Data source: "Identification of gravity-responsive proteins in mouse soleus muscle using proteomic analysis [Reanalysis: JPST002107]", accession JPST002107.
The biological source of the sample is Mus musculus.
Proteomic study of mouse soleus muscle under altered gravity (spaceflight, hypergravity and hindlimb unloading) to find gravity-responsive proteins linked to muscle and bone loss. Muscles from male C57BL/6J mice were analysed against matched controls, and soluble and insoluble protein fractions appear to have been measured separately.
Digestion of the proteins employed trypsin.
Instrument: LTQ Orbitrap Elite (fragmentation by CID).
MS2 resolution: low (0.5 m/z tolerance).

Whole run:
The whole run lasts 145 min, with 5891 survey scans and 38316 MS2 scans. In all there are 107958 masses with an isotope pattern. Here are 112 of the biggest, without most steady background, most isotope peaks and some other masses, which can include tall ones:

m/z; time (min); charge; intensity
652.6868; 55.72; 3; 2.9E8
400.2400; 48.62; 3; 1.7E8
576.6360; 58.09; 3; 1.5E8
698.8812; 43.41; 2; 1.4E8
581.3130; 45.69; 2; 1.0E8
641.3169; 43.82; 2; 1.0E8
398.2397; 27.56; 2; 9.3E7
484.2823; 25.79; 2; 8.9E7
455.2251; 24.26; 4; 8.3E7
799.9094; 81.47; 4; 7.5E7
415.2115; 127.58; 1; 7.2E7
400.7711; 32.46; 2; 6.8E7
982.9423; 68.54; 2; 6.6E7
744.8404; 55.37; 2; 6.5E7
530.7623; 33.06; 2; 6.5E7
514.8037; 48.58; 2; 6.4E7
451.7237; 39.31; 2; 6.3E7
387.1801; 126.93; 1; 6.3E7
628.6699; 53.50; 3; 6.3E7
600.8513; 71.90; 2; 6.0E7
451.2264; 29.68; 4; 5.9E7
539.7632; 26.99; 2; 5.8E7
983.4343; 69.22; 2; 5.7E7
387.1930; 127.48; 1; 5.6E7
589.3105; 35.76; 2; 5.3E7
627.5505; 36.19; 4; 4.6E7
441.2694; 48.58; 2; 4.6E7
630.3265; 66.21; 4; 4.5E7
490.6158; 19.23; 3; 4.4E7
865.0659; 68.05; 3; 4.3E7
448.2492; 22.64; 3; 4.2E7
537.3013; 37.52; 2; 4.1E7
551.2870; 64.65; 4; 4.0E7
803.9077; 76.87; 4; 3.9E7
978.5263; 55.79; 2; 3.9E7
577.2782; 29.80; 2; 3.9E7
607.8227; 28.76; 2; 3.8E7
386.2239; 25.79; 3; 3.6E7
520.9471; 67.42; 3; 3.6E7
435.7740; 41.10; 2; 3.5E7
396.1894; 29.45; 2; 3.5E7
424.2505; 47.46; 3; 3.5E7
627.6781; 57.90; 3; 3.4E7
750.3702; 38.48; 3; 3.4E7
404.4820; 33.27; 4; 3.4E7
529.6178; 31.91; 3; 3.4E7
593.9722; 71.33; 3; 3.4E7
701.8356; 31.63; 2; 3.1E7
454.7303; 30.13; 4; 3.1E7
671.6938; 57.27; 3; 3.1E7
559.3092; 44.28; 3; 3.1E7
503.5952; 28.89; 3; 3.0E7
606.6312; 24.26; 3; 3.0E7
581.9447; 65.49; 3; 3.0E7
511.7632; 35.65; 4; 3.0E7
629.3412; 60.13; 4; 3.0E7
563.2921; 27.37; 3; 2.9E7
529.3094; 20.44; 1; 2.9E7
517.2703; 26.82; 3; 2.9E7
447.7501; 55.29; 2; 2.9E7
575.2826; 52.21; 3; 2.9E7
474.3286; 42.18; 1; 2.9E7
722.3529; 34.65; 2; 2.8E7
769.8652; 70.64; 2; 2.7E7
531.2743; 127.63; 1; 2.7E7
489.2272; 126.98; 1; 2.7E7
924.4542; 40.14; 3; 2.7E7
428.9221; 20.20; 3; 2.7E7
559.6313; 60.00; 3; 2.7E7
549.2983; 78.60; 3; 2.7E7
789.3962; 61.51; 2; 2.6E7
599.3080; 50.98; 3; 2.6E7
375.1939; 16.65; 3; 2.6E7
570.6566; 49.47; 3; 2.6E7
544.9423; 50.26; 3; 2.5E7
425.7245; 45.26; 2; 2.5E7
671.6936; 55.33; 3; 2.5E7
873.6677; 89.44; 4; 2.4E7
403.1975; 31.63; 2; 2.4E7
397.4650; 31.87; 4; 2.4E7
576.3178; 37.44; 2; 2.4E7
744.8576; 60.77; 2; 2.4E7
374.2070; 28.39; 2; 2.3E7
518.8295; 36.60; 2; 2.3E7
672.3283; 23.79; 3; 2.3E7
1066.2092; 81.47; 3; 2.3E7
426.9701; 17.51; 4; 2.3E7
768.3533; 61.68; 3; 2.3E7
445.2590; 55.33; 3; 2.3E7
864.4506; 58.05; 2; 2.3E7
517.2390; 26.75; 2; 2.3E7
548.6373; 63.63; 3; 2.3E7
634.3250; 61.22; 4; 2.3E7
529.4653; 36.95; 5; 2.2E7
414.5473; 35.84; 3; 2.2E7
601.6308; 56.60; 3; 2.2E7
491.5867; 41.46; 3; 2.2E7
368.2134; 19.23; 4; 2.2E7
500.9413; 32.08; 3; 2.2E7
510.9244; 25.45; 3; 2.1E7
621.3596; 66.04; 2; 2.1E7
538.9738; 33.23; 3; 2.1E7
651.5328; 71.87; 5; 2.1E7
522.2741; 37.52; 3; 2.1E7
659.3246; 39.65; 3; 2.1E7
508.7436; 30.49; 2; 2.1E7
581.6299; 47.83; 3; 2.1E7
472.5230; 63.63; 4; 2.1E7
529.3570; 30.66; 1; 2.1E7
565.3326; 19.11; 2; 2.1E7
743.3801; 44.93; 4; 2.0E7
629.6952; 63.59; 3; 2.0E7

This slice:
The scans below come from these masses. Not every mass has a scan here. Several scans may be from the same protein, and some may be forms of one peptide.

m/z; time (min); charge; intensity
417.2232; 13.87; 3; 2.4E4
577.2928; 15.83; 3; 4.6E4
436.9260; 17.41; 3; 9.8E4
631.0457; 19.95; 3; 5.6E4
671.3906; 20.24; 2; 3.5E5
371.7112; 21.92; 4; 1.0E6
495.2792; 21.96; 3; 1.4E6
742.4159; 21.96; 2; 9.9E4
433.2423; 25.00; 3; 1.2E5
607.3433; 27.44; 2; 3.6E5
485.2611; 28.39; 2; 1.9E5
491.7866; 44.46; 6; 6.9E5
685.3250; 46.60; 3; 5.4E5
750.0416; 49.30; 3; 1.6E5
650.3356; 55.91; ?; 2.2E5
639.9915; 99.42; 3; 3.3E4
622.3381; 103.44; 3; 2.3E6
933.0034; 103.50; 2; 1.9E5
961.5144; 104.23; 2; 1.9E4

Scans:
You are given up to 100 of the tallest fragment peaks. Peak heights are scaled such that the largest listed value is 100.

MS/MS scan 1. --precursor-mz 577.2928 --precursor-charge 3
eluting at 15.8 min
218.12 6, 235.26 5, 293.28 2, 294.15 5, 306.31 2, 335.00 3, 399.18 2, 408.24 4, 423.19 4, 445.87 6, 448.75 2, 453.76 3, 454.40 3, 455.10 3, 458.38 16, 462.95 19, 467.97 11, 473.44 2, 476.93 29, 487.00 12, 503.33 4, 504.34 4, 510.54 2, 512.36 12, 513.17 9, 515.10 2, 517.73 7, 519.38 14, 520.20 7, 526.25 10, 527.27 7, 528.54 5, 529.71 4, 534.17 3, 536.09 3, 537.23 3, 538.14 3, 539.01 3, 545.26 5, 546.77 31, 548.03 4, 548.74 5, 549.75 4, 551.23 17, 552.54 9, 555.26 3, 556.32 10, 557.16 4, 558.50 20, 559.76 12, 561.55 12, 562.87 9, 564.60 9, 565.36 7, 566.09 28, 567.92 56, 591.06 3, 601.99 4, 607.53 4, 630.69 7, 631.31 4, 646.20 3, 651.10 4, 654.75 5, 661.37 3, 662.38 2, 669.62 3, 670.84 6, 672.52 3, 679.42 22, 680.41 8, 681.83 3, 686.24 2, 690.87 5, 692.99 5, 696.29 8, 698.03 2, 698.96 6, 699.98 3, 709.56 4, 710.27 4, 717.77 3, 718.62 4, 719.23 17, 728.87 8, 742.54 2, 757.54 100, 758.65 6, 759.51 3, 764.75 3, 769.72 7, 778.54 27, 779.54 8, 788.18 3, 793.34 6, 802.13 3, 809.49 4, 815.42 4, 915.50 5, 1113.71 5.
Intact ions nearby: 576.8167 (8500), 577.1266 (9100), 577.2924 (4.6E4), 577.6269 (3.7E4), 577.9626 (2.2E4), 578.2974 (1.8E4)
Annotation: 294.15 -> b2+, 423.19 -> y3+, 458.38 -> y7++, 467.97 -> b7-H2O++, 476.93 -> b7++, 519.38 -> b12+++ or y12-H2O+++, 526.25 -> b8++, 551.23 -> y4+, 679.42 -> y5+, 680.41 -> y5+ M+1, 696.29 -> b11-H2O++ or b11-NH3++, 719.23 -> y11++, 778.54 -> y6+ or b12++, 815.42 -> b6+, 915.50 -> y7+
Putative peptide: RHPH[Carbamidomethyl]TEHVQQTFR
Posterior probability: 35%
Not ruled out: RHPHTE[Carbamidomethyl]HVQQTFR (confidence 25%); [Carbamidomethyl]-RHPHTEHVQQTFR (confidence 5%)
From: Heat shock protein beta-7 (Hspb7, P35385), if the peptide is right

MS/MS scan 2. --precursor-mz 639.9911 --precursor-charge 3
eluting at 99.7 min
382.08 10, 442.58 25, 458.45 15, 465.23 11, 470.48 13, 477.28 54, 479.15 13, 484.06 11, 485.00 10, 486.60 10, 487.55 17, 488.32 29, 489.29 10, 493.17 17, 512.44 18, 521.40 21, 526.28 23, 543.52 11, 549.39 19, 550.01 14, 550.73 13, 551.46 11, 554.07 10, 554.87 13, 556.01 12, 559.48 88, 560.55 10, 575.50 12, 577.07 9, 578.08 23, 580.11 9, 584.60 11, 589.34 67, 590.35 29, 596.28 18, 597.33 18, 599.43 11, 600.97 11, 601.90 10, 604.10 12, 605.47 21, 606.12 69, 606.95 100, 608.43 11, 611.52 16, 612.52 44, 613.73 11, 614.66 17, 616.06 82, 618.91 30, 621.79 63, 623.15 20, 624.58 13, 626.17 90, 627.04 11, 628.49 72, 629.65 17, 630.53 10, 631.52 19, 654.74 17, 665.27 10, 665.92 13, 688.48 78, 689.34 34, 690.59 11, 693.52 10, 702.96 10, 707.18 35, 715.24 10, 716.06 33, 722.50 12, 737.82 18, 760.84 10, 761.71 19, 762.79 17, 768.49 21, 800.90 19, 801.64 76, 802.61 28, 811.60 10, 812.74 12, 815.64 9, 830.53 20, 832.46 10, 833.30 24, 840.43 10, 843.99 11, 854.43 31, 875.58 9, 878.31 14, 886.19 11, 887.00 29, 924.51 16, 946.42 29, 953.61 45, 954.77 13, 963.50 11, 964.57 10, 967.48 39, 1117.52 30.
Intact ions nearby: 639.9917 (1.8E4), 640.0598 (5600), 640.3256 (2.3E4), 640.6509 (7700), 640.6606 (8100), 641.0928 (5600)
Annotation: nothing assigned
Putative peptide: none found

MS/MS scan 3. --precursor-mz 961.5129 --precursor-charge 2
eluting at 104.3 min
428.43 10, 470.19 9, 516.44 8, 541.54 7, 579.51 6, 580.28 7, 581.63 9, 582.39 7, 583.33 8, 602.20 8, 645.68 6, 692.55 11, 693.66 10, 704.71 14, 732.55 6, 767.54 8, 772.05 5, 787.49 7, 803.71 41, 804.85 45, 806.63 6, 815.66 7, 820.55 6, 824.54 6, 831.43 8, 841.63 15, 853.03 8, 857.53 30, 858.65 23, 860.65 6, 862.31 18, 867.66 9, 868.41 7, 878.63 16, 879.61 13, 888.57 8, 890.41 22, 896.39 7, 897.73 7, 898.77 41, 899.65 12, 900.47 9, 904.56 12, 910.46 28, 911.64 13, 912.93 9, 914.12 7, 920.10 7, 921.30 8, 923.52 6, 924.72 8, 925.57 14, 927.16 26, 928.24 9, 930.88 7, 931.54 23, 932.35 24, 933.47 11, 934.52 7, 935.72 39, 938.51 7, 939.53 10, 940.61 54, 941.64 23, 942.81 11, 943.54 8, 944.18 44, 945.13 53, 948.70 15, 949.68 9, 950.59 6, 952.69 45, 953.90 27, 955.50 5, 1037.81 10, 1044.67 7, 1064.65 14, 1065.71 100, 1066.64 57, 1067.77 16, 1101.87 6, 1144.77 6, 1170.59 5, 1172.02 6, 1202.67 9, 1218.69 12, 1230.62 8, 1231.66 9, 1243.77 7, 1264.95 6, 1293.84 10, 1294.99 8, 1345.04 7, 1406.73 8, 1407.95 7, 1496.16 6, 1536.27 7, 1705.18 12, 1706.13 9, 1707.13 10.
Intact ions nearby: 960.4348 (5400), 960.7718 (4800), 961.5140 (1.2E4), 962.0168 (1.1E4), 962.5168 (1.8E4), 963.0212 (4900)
Annotation: 428.43 -> b3+, 516.44 -> y5+, 787.49 -> b6-H2O+, 803.71 -> b13++, 857.53 -> y8+, 924.72 -> a7+, 935.72 -> b7-NH3+, 1065.71 -> b8+, 1066.64 -> b8+ M+1, 1144.77 -> b9-H2O+, 1218.69 -> y11+, 1293.84 -> b10+, 1294.99 -> b10+ M+1, 1406.73 -> b11+, 1705.18 -> b14+, 1706.13 -> b14+ M+1
Putative peptide: RVD[Carbamidomethyl]FETFLPMLQAVAK
Posterior probability: 35%
Not ruled out: RVDFE[Carbamidomethyl]TFLPMLQAVAK (confidence 20%); [Carbamidomethyl]-RVDFETFLPMLQAVAK (confidence 20%)
From: Myosin light chain 6B (Myl6b, Q8CI43), if the peptide is right

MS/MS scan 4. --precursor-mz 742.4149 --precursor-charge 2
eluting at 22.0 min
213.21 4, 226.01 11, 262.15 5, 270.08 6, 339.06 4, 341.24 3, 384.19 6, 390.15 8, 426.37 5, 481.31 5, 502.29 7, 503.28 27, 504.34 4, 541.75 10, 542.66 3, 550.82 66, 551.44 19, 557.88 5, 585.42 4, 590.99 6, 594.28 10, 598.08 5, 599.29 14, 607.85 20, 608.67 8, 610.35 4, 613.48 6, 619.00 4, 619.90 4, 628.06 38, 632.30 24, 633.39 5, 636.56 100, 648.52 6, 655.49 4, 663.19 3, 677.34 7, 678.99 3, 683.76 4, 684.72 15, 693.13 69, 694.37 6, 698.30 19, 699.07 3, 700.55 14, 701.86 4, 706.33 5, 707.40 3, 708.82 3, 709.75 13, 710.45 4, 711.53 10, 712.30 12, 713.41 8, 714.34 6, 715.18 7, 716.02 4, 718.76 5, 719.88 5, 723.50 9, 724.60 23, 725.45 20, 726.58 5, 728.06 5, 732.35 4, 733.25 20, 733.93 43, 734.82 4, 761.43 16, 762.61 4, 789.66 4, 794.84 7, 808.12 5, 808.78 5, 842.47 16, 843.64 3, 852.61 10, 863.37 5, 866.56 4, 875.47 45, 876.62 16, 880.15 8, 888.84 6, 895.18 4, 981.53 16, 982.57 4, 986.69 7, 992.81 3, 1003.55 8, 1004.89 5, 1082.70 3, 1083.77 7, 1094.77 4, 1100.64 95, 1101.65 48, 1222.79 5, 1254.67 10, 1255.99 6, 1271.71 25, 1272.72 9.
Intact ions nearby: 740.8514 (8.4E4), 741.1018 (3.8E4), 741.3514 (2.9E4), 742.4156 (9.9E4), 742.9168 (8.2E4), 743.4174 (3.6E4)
Annotation: 213.21 -> b2+, 262.15 -> y2+, 384.19 -> b4+, 481.31 -> b5+, 502.29 -> y8++, 503.28 -> y4+, 504.34 -> y4+ M+1, 550.82 -> y9++, 607.85 -> y10++, 632.30 -> y5+, 633.39 -> y5+ M+1, 636.56 -> y11++, 693.13 -> y12++, 706.33 -> b7-NH3+, 723.50 -> b7+, 733.25 -> parent-H2O++, 761.43 -> y6+, 762.61 -> y6+ M+1, 852.61 -> b8+, 875.47 -> y7+, 876.62 -> y7+ M+1, 981.53 -> b9+, 982.57 -> b9+ M+1, 1003.55 -> y8+, 1082.70 -> y9-H2O+, 1100.64 -> y9+, 1101.65 -> y9+ M+1, 1222.79 -> b11+, 1254.67 -> y11-NH3+, 1271.71 -> y11+, 1272.72 -> y11+ M+1
Putative peptide: VLGNPKNEELKSR
Posterior probability: 99%
From: Myosin light chain 6B (Myl6b, Q8CI43)

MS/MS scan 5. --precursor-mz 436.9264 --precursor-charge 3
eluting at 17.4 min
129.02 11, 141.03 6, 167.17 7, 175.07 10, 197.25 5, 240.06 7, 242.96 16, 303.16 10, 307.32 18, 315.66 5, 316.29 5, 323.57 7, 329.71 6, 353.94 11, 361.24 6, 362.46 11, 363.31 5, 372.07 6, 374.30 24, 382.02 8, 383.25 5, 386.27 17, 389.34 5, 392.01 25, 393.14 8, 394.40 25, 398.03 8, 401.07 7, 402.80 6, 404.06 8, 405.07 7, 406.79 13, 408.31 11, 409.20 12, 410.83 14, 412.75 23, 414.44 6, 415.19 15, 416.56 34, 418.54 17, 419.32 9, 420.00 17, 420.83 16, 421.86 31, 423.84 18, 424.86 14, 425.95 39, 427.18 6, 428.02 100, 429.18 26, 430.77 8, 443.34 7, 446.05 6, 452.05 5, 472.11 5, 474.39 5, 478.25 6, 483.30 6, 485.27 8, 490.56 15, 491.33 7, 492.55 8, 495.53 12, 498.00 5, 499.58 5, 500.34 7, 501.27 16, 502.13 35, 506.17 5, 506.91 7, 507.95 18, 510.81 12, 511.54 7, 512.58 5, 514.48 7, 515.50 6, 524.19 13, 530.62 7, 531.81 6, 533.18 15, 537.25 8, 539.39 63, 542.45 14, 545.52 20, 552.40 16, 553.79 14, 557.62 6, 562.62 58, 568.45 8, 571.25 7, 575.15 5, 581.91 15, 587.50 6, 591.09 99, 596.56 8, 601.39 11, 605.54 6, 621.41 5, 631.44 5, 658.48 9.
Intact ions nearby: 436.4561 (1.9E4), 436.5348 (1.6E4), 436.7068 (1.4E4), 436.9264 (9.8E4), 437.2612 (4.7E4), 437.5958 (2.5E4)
Annotation: nothing assigned
Putative peptide: unknown

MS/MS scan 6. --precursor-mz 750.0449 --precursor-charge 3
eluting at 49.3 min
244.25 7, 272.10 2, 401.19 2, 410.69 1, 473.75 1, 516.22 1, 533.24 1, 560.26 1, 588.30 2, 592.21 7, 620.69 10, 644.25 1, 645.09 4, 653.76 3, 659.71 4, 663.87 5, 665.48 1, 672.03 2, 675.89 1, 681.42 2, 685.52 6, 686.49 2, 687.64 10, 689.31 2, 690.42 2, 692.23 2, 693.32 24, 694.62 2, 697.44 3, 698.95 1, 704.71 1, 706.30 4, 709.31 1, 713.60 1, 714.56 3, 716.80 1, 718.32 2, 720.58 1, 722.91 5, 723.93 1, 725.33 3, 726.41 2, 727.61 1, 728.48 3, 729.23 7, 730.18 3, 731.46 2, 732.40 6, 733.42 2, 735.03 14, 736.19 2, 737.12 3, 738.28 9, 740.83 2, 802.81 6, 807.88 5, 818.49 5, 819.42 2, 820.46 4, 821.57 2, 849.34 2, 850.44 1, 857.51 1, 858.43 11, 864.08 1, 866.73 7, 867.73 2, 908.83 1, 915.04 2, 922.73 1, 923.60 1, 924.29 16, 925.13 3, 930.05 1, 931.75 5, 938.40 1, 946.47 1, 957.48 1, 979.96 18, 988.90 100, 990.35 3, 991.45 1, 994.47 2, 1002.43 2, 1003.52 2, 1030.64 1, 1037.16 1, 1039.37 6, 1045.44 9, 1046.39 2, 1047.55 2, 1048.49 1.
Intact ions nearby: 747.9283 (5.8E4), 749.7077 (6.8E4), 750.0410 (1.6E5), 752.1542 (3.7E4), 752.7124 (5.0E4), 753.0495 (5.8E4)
Annotation: 244.25 -> a3+, 272.10 -> b3+, 620.69 -> y12++, 693.32 -> y19+++, 694.62 -> y13++, 807.88 -> y15++, 820.46 -> y8+, 821.57 -> y8+ M+1, 858.43 -> y16++, 979.96 -> y18-H2O++, 988.90 -> y18++
Putative peptide: AVTNM[Oxidation]TLNFGPQ[Deamidated]HPAAHGVLR
Posterior probability: 90%
From: NADH dehydrogenase [ubiquinone] iron-sulfur protein 2, mitochondrial (Ndufs2, Q91WD5)

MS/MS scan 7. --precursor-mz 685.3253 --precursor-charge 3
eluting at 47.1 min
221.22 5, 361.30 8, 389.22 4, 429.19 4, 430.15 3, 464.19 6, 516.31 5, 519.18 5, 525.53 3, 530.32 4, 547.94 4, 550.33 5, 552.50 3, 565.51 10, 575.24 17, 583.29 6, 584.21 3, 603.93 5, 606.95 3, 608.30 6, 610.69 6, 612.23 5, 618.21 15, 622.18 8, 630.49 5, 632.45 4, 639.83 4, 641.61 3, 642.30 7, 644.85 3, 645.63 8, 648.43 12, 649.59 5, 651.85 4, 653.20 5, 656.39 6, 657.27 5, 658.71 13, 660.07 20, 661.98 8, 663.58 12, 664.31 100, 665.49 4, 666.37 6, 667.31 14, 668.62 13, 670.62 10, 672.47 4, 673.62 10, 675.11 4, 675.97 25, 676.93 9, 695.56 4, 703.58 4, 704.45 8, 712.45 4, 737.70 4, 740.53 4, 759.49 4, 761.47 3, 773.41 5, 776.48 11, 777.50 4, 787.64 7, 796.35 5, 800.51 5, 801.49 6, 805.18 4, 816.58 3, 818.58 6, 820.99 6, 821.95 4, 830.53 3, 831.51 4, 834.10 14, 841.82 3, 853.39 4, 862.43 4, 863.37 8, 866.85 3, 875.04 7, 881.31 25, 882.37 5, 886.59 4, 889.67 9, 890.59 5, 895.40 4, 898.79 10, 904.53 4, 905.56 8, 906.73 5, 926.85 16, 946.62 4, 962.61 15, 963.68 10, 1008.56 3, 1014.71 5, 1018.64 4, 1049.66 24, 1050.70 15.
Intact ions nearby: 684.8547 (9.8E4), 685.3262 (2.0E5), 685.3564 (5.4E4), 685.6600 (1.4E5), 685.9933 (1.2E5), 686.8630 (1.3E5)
Annotation: 575.24 -> b5+, 618.21 -> y14+++, 648.43 -> y5+, 649.59 -> y5+ M+1, 661.98 -> y15+++, 675.97 -> y10++, 704.45 -> b6+, 776.48 -> y6+, 777.50 -> y6+ M+1, 834.10 -> b13++, 889.67 -> y7+ or b7+, 926.85 -> y14++, 1018.64 -> y8+
Putative peptide: AMKDEEK[Carbamidomethyl]M[Oxidation]ELQEMQLK
Posterior probability: 55%
Not ruled out: AMKDEEKM[Oxidation]E[Carbamidomethyl]LQEMQLK (confidence 15%)
From: Tropomyosin beta chain (Tpm2, P58774), if the peptide is right

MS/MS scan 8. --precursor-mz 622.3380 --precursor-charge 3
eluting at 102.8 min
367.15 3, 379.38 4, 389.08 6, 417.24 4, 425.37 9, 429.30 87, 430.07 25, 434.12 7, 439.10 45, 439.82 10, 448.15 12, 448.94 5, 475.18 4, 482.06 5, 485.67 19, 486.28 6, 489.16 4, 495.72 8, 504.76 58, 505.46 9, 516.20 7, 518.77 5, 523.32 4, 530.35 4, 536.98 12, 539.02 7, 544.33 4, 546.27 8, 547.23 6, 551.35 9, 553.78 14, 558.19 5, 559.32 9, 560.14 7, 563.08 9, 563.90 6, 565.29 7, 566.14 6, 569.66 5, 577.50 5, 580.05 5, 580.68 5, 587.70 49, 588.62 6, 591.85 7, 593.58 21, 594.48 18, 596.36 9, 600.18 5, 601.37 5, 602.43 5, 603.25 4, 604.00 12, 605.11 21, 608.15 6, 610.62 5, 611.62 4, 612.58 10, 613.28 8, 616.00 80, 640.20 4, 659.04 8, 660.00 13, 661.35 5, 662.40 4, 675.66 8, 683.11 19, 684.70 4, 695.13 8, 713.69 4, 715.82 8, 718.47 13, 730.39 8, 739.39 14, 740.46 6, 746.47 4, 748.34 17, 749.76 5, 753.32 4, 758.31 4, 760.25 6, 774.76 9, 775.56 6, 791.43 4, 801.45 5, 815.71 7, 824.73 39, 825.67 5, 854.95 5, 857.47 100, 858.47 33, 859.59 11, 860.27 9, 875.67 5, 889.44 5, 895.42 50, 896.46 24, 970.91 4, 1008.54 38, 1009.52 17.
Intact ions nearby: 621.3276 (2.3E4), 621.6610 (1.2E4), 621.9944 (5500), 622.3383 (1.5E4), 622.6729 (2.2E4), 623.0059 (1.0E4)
Annotation: 429.30 -> y8++, 448.15 -> b7++, 485.67 -> y9++, 504.76 -> b8++, 553.78 -> b9++, 559.32 -> y10++, 730.39 -> b6-H2O+ or b12-H2O++, 748.34 -> b6+, 774.76 -> b13++, 824.73 -> b14++, 857.47 -> y8+, 858.47 -> y8+ M+1, 860.27 -> b15++, 895.42 -> b7+, 896.46 -> b7+ M+1, 1008.54 -> b8+, 1009.52 -> b8+ M+1
Putative peptide: RVDFETFLPMLQAVAK
Posterior probability: 99%
From: Myosin light chain 6B (Myl6b, Q8CI43)

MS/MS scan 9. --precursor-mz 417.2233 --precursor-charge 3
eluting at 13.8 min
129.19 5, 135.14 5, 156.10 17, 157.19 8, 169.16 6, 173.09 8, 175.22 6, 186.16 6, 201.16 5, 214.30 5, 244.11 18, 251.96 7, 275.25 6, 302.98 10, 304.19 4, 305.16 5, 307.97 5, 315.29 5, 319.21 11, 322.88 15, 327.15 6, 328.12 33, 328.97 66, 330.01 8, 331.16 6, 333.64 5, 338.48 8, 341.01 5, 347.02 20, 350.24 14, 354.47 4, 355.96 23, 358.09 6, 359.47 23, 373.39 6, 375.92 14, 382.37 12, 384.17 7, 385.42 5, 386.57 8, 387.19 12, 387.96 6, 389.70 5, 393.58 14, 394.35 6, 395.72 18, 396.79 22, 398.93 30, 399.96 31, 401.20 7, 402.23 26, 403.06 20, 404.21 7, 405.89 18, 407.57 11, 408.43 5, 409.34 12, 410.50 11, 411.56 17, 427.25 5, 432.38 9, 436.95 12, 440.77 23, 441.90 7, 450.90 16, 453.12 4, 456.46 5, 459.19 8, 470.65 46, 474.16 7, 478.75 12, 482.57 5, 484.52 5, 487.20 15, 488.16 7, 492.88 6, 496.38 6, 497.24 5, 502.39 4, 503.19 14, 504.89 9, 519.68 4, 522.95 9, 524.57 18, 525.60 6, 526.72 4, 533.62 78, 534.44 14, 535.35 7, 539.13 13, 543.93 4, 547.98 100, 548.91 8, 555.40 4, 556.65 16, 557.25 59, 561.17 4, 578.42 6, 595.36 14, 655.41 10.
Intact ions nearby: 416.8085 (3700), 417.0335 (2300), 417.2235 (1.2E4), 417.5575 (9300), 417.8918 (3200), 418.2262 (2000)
Annotation: 129.19 -> b1+, 156.10 -> y1+, 328.12 -> y6++, 347.02 -> b7++, 350.24 -> y3+, 382.37 -> b8++, 427.25 -> b4+, 440.77 -> y9++, 450.90 -> b9++, 487.20 -> y4+, 504.89 -> y10++, 547.98 -> b11++, 595.36 -> b6+, 655.41 -> y6+
Putative peptide: [Carbamidomethyl]-ALKGPAPAHGHH
Posterior probability: 50%
Not ruled out: ALK[Carbamidomethyl]GPAPAHGHH (confidence 20%)
From: ATP synthase F(0) complex subunit j, mitochondrial (Atp5mj, P56379), if the peptide is right

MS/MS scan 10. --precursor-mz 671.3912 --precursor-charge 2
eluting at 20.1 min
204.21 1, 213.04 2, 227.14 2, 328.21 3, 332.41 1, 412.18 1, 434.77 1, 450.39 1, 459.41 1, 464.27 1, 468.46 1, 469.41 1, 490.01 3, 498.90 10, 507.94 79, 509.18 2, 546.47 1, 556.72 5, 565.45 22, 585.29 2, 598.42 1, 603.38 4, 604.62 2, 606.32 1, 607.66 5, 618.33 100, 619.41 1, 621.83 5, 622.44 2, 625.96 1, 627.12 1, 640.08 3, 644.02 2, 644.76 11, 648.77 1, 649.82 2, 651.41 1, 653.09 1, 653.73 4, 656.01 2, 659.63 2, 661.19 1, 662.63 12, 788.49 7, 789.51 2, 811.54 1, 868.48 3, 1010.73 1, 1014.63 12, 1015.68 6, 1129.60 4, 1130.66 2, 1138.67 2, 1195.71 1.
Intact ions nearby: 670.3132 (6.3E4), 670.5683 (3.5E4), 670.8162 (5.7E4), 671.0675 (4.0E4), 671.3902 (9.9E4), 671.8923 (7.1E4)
Annotation: 328.21 -> b3+, 498.90 -> y9-H2O++, 507.94 -> y9++, 565.45 -> y10++, 603.38 -> y5+, 621.83 -> y11++, 662.63 -> parent-H2O++, 788.49 -> y7+, 789.51 -> y7+ M+1, 1014.63 -> y9+, 1015.68 -> y9+ M+1, 1129.60 -> y10+, 1130.66 -> y10+ M+1
Putative peptide: VLDPEGKGTIK[Carbamidomethyl]K
Posterior probability: 70%
Not ruled out: VLDPEGKGTIKK[Carbamidomethyl] (confidence 5%)
From: Myosin regulatory light chain 11 (Myl11, P97457), if the peptide is right

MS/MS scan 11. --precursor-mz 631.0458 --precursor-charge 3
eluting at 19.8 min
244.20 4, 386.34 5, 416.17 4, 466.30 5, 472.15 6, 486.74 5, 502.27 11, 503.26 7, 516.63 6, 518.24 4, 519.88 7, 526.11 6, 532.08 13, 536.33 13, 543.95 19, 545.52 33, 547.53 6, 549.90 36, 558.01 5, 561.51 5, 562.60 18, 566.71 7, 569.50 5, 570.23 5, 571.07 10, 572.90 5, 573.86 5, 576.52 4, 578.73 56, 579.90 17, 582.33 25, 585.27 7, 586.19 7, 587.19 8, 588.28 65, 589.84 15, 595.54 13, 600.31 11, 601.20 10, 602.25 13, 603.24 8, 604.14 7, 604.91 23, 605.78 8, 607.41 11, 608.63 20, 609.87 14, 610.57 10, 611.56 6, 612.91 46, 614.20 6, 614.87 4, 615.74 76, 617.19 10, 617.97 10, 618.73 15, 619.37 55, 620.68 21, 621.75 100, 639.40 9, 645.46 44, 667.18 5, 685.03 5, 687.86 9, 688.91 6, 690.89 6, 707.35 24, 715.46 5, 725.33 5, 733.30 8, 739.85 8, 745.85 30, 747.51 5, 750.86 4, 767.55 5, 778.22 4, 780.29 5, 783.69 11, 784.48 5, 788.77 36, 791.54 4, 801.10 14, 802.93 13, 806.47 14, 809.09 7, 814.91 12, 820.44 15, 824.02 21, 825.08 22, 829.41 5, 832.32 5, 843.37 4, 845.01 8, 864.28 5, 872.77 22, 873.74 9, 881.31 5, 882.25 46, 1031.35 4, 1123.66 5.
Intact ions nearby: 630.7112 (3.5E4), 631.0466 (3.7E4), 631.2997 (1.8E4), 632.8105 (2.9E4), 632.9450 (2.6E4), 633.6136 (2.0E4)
Annotation: 244.20 -> b2+, 386.34 -> y4+, 536.33 -> b11-H2O++, 545.52 -> b11++, 549.90 -> y17+++, 562.60 -> y12++, 588.28 -> y18+++, 639.40 -> b6+, 645.46 -> b13++, 767.55 -> b7+, 788.77 -> y16++, 824.02 -> y17++, 872.77 -> b18++ or y18-H2O++, 1123.66 -> y12+
Putative peptide: KDAPVKKPAGPSISKPAAK with an M+1 precursor
Posterior probability: 99%
From: Myosin light chain 6B (Myl6b, Q8CI43)

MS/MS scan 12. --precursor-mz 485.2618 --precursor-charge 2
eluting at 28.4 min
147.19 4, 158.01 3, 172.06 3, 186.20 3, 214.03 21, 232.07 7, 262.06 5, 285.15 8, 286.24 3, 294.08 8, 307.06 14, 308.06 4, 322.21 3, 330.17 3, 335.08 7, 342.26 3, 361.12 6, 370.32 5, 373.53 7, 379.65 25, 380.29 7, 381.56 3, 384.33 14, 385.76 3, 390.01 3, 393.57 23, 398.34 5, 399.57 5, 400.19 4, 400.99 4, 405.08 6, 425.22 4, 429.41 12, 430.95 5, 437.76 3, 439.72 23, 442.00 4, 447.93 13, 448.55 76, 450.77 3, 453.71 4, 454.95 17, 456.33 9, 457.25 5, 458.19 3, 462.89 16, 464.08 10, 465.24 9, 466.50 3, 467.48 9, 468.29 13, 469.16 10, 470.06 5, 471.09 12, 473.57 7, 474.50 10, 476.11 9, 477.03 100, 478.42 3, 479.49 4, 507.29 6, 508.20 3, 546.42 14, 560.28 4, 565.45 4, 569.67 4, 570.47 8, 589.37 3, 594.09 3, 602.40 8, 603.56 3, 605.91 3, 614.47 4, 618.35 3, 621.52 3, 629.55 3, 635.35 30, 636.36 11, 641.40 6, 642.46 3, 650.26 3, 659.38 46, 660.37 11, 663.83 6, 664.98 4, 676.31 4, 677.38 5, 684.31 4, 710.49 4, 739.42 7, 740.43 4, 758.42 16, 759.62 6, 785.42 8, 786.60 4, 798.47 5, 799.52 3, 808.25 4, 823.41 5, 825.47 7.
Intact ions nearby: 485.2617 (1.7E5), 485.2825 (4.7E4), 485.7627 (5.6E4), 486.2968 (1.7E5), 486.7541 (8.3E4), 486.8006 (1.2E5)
Annotation: 147.19 -> y1+, 172.06 -> b1+, 294.08 -> y2+, 307.06 -> a2+, 335.08 -> b2+, 476.11 -> parent-H2O++, 477.03 -> parent-NH3++, 507.29 -> y4+, 635.35 -> y5+, 636.36 -> y5+ M+1, 659.38 -> b5-NH3+, 660.37 -> b5-NH3+ M+1, 676.31 -> b5+, 798.47 -> y6+, 799.52 -> y6+ M+1, 823.41 -> b6+
Putative peptide: [Carbamidomethyl]-NYKNVFK
Posterior probability: 85%
From: Calsequestrin-1 (Casq1, O09165)

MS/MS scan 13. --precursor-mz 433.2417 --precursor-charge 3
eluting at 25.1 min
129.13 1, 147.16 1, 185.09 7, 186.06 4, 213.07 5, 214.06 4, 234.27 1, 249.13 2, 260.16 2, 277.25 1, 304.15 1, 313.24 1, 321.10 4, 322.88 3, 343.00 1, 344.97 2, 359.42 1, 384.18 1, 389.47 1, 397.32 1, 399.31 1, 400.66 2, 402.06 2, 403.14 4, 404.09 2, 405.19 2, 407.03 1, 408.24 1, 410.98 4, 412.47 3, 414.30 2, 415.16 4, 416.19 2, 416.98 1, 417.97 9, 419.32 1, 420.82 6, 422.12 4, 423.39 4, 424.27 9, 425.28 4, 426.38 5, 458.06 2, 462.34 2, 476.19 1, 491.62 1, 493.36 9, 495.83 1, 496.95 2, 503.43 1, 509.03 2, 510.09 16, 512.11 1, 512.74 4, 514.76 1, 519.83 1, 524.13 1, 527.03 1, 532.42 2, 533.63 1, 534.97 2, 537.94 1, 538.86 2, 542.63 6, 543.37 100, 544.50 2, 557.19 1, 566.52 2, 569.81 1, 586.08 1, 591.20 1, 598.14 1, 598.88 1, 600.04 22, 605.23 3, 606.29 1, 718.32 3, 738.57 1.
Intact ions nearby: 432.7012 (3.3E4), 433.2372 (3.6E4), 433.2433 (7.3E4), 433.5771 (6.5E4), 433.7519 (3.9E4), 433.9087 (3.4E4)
Annotation: 185.09 -> a2+, 213.07 -> b2+, 543.37 -> y9++, 600.04 -> y10++
Putative peptide: VLGNPKNE[Carbamidomethyl]ELK
Posterior probability: 30%
Not ruled out: VLGNPK[Carbamidomethyl]NEELK (confidence 25%); VLGNPKNEE[Carbamidomethyl]LK (confidence 20%)
From: Myosin light chain 6B (Myl6b, Q8CI43), if the peptide is right

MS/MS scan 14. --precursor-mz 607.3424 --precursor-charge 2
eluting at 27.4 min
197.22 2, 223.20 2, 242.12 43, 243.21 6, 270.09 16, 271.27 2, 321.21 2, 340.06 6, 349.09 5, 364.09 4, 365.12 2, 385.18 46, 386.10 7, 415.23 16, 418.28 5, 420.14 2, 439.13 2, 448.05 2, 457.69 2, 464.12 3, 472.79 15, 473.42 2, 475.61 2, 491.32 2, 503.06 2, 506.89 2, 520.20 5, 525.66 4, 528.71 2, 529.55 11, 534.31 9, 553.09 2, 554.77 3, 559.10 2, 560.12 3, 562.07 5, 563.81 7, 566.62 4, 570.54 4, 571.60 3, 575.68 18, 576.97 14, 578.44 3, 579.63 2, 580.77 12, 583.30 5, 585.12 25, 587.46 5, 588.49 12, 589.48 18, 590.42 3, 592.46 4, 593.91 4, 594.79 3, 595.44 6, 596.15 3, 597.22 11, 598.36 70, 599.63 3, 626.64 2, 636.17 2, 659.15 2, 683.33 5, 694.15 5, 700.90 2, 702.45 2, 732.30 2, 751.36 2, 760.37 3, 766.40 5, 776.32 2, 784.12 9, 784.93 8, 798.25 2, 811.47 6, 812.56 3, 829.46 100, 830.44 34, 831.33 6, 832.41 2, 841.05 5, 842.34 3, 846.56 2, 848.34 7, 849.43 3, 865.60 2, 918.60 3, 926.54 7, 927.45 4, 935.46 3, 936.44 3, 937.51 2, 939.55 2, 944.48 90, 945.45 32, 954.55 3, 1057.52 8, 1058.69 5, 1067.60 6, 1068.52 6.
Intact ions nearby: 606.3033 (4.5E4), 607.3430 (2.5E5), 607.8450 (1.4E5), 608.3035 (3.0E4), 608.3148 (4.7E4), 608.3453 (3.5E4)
Annotation: 242.12 -> a2+, 270.09 -> b2+, 385.18 -> b3+, 386.10 -> b3+ M+1, 415.23 -> y8++, 418.28 -> y4+, 472.79 -> y9++, 529.55 -> y10++, 534.31 -> b10++, 583.30 -> a5+, 598.36 -> parent-H2O++, 811.47 -> y8-H2O+, 812.56 -> y8-H2O+ M+1, 829.46 -> y8+, 830.44 -> y8+ M+1, 936.44 -> b9-H2O+, 944.48 -> y9+, 945.45 -> y9+ M+1, 954.55 -> b9+, 1057.52 -> y10+, 1058.69 -> y10+ M+1, 1067.60 -> b10+
Putative peptide: [Carbamidomethyl]-VLDPEGKGTIK
Posterior probability: 75%
From: Myosin regulatory light chain 11 (Myl11, P97457), if the peptide is right

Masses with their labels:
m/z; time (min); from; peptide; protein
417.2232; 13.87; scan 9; [Carbamidomethyl]-ALKGPAPAHGHH (uncertain); Atp5mj, if the peptide is right
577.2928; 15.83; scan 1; RHPH[Carbamidomethyl]TEHVQQTFR (only a guess); Hspb7, if the peptide is right
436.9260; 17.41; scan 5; unassigned; -
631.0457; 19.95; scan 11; KDAPVKKPAGPSISKPAAK with an M+1 precursor; Myl6b
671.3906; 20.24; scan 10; VLDPEGKGTIK[Carbamidomethyl]K (uncertain); Myl11, if the peptide is right
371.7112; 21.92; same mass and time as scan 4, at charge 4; VLGNPKNEELKSR; Myl6b
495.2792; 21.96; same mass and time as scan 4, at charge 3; VLGNPKNEELKSR; Myl6b
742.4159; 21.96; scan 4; VLGNPKNEELKSR; Myl6b
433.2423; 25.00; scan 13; VLGNPKNE[Carbamidomethyl]ELK (only a guess); Myl6b, if the peptide is right
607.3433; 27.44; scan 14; [Carbamidomethyl]-VLDPEGKGTIK (uncertain); Myl11, if the peptide is right
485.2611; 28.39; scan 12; [Carbamidomethyl]-NYKNVFK; Casq1
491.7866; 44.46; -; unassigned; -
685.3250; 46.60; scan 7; AMKDEEK[Carbamidomethyl]M[Oxidation]ELQEMQLK (uncertain); Tpm2, if the peptide is right
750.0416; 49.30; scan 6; AVTNM[Oxidation]TLNFGPQ[Deamidated]HPAAHGVLR; Ndufs2
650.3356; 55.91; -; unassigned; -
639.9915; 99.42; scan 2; unassigned; -
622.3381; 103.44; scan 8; RVDFETFLPMLQAVAK; Myl6b
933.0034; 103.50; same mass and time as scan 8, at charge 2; RVDFETFLPMLQAVAK; Myl6b
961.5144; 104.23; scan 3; RVD[Carbamidomethyl]FETFLPMLQAVAK (only a guess); Myl6b, if the peptide is right

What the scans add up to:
- Scans 4, 8 and 11: 3 peptides of Myosin light chain 6B (Myl6b, Q8CI43). These scans cover residues 5-23 and 107-135 of its 207 residues. Scans 3 and 13 may belong here too.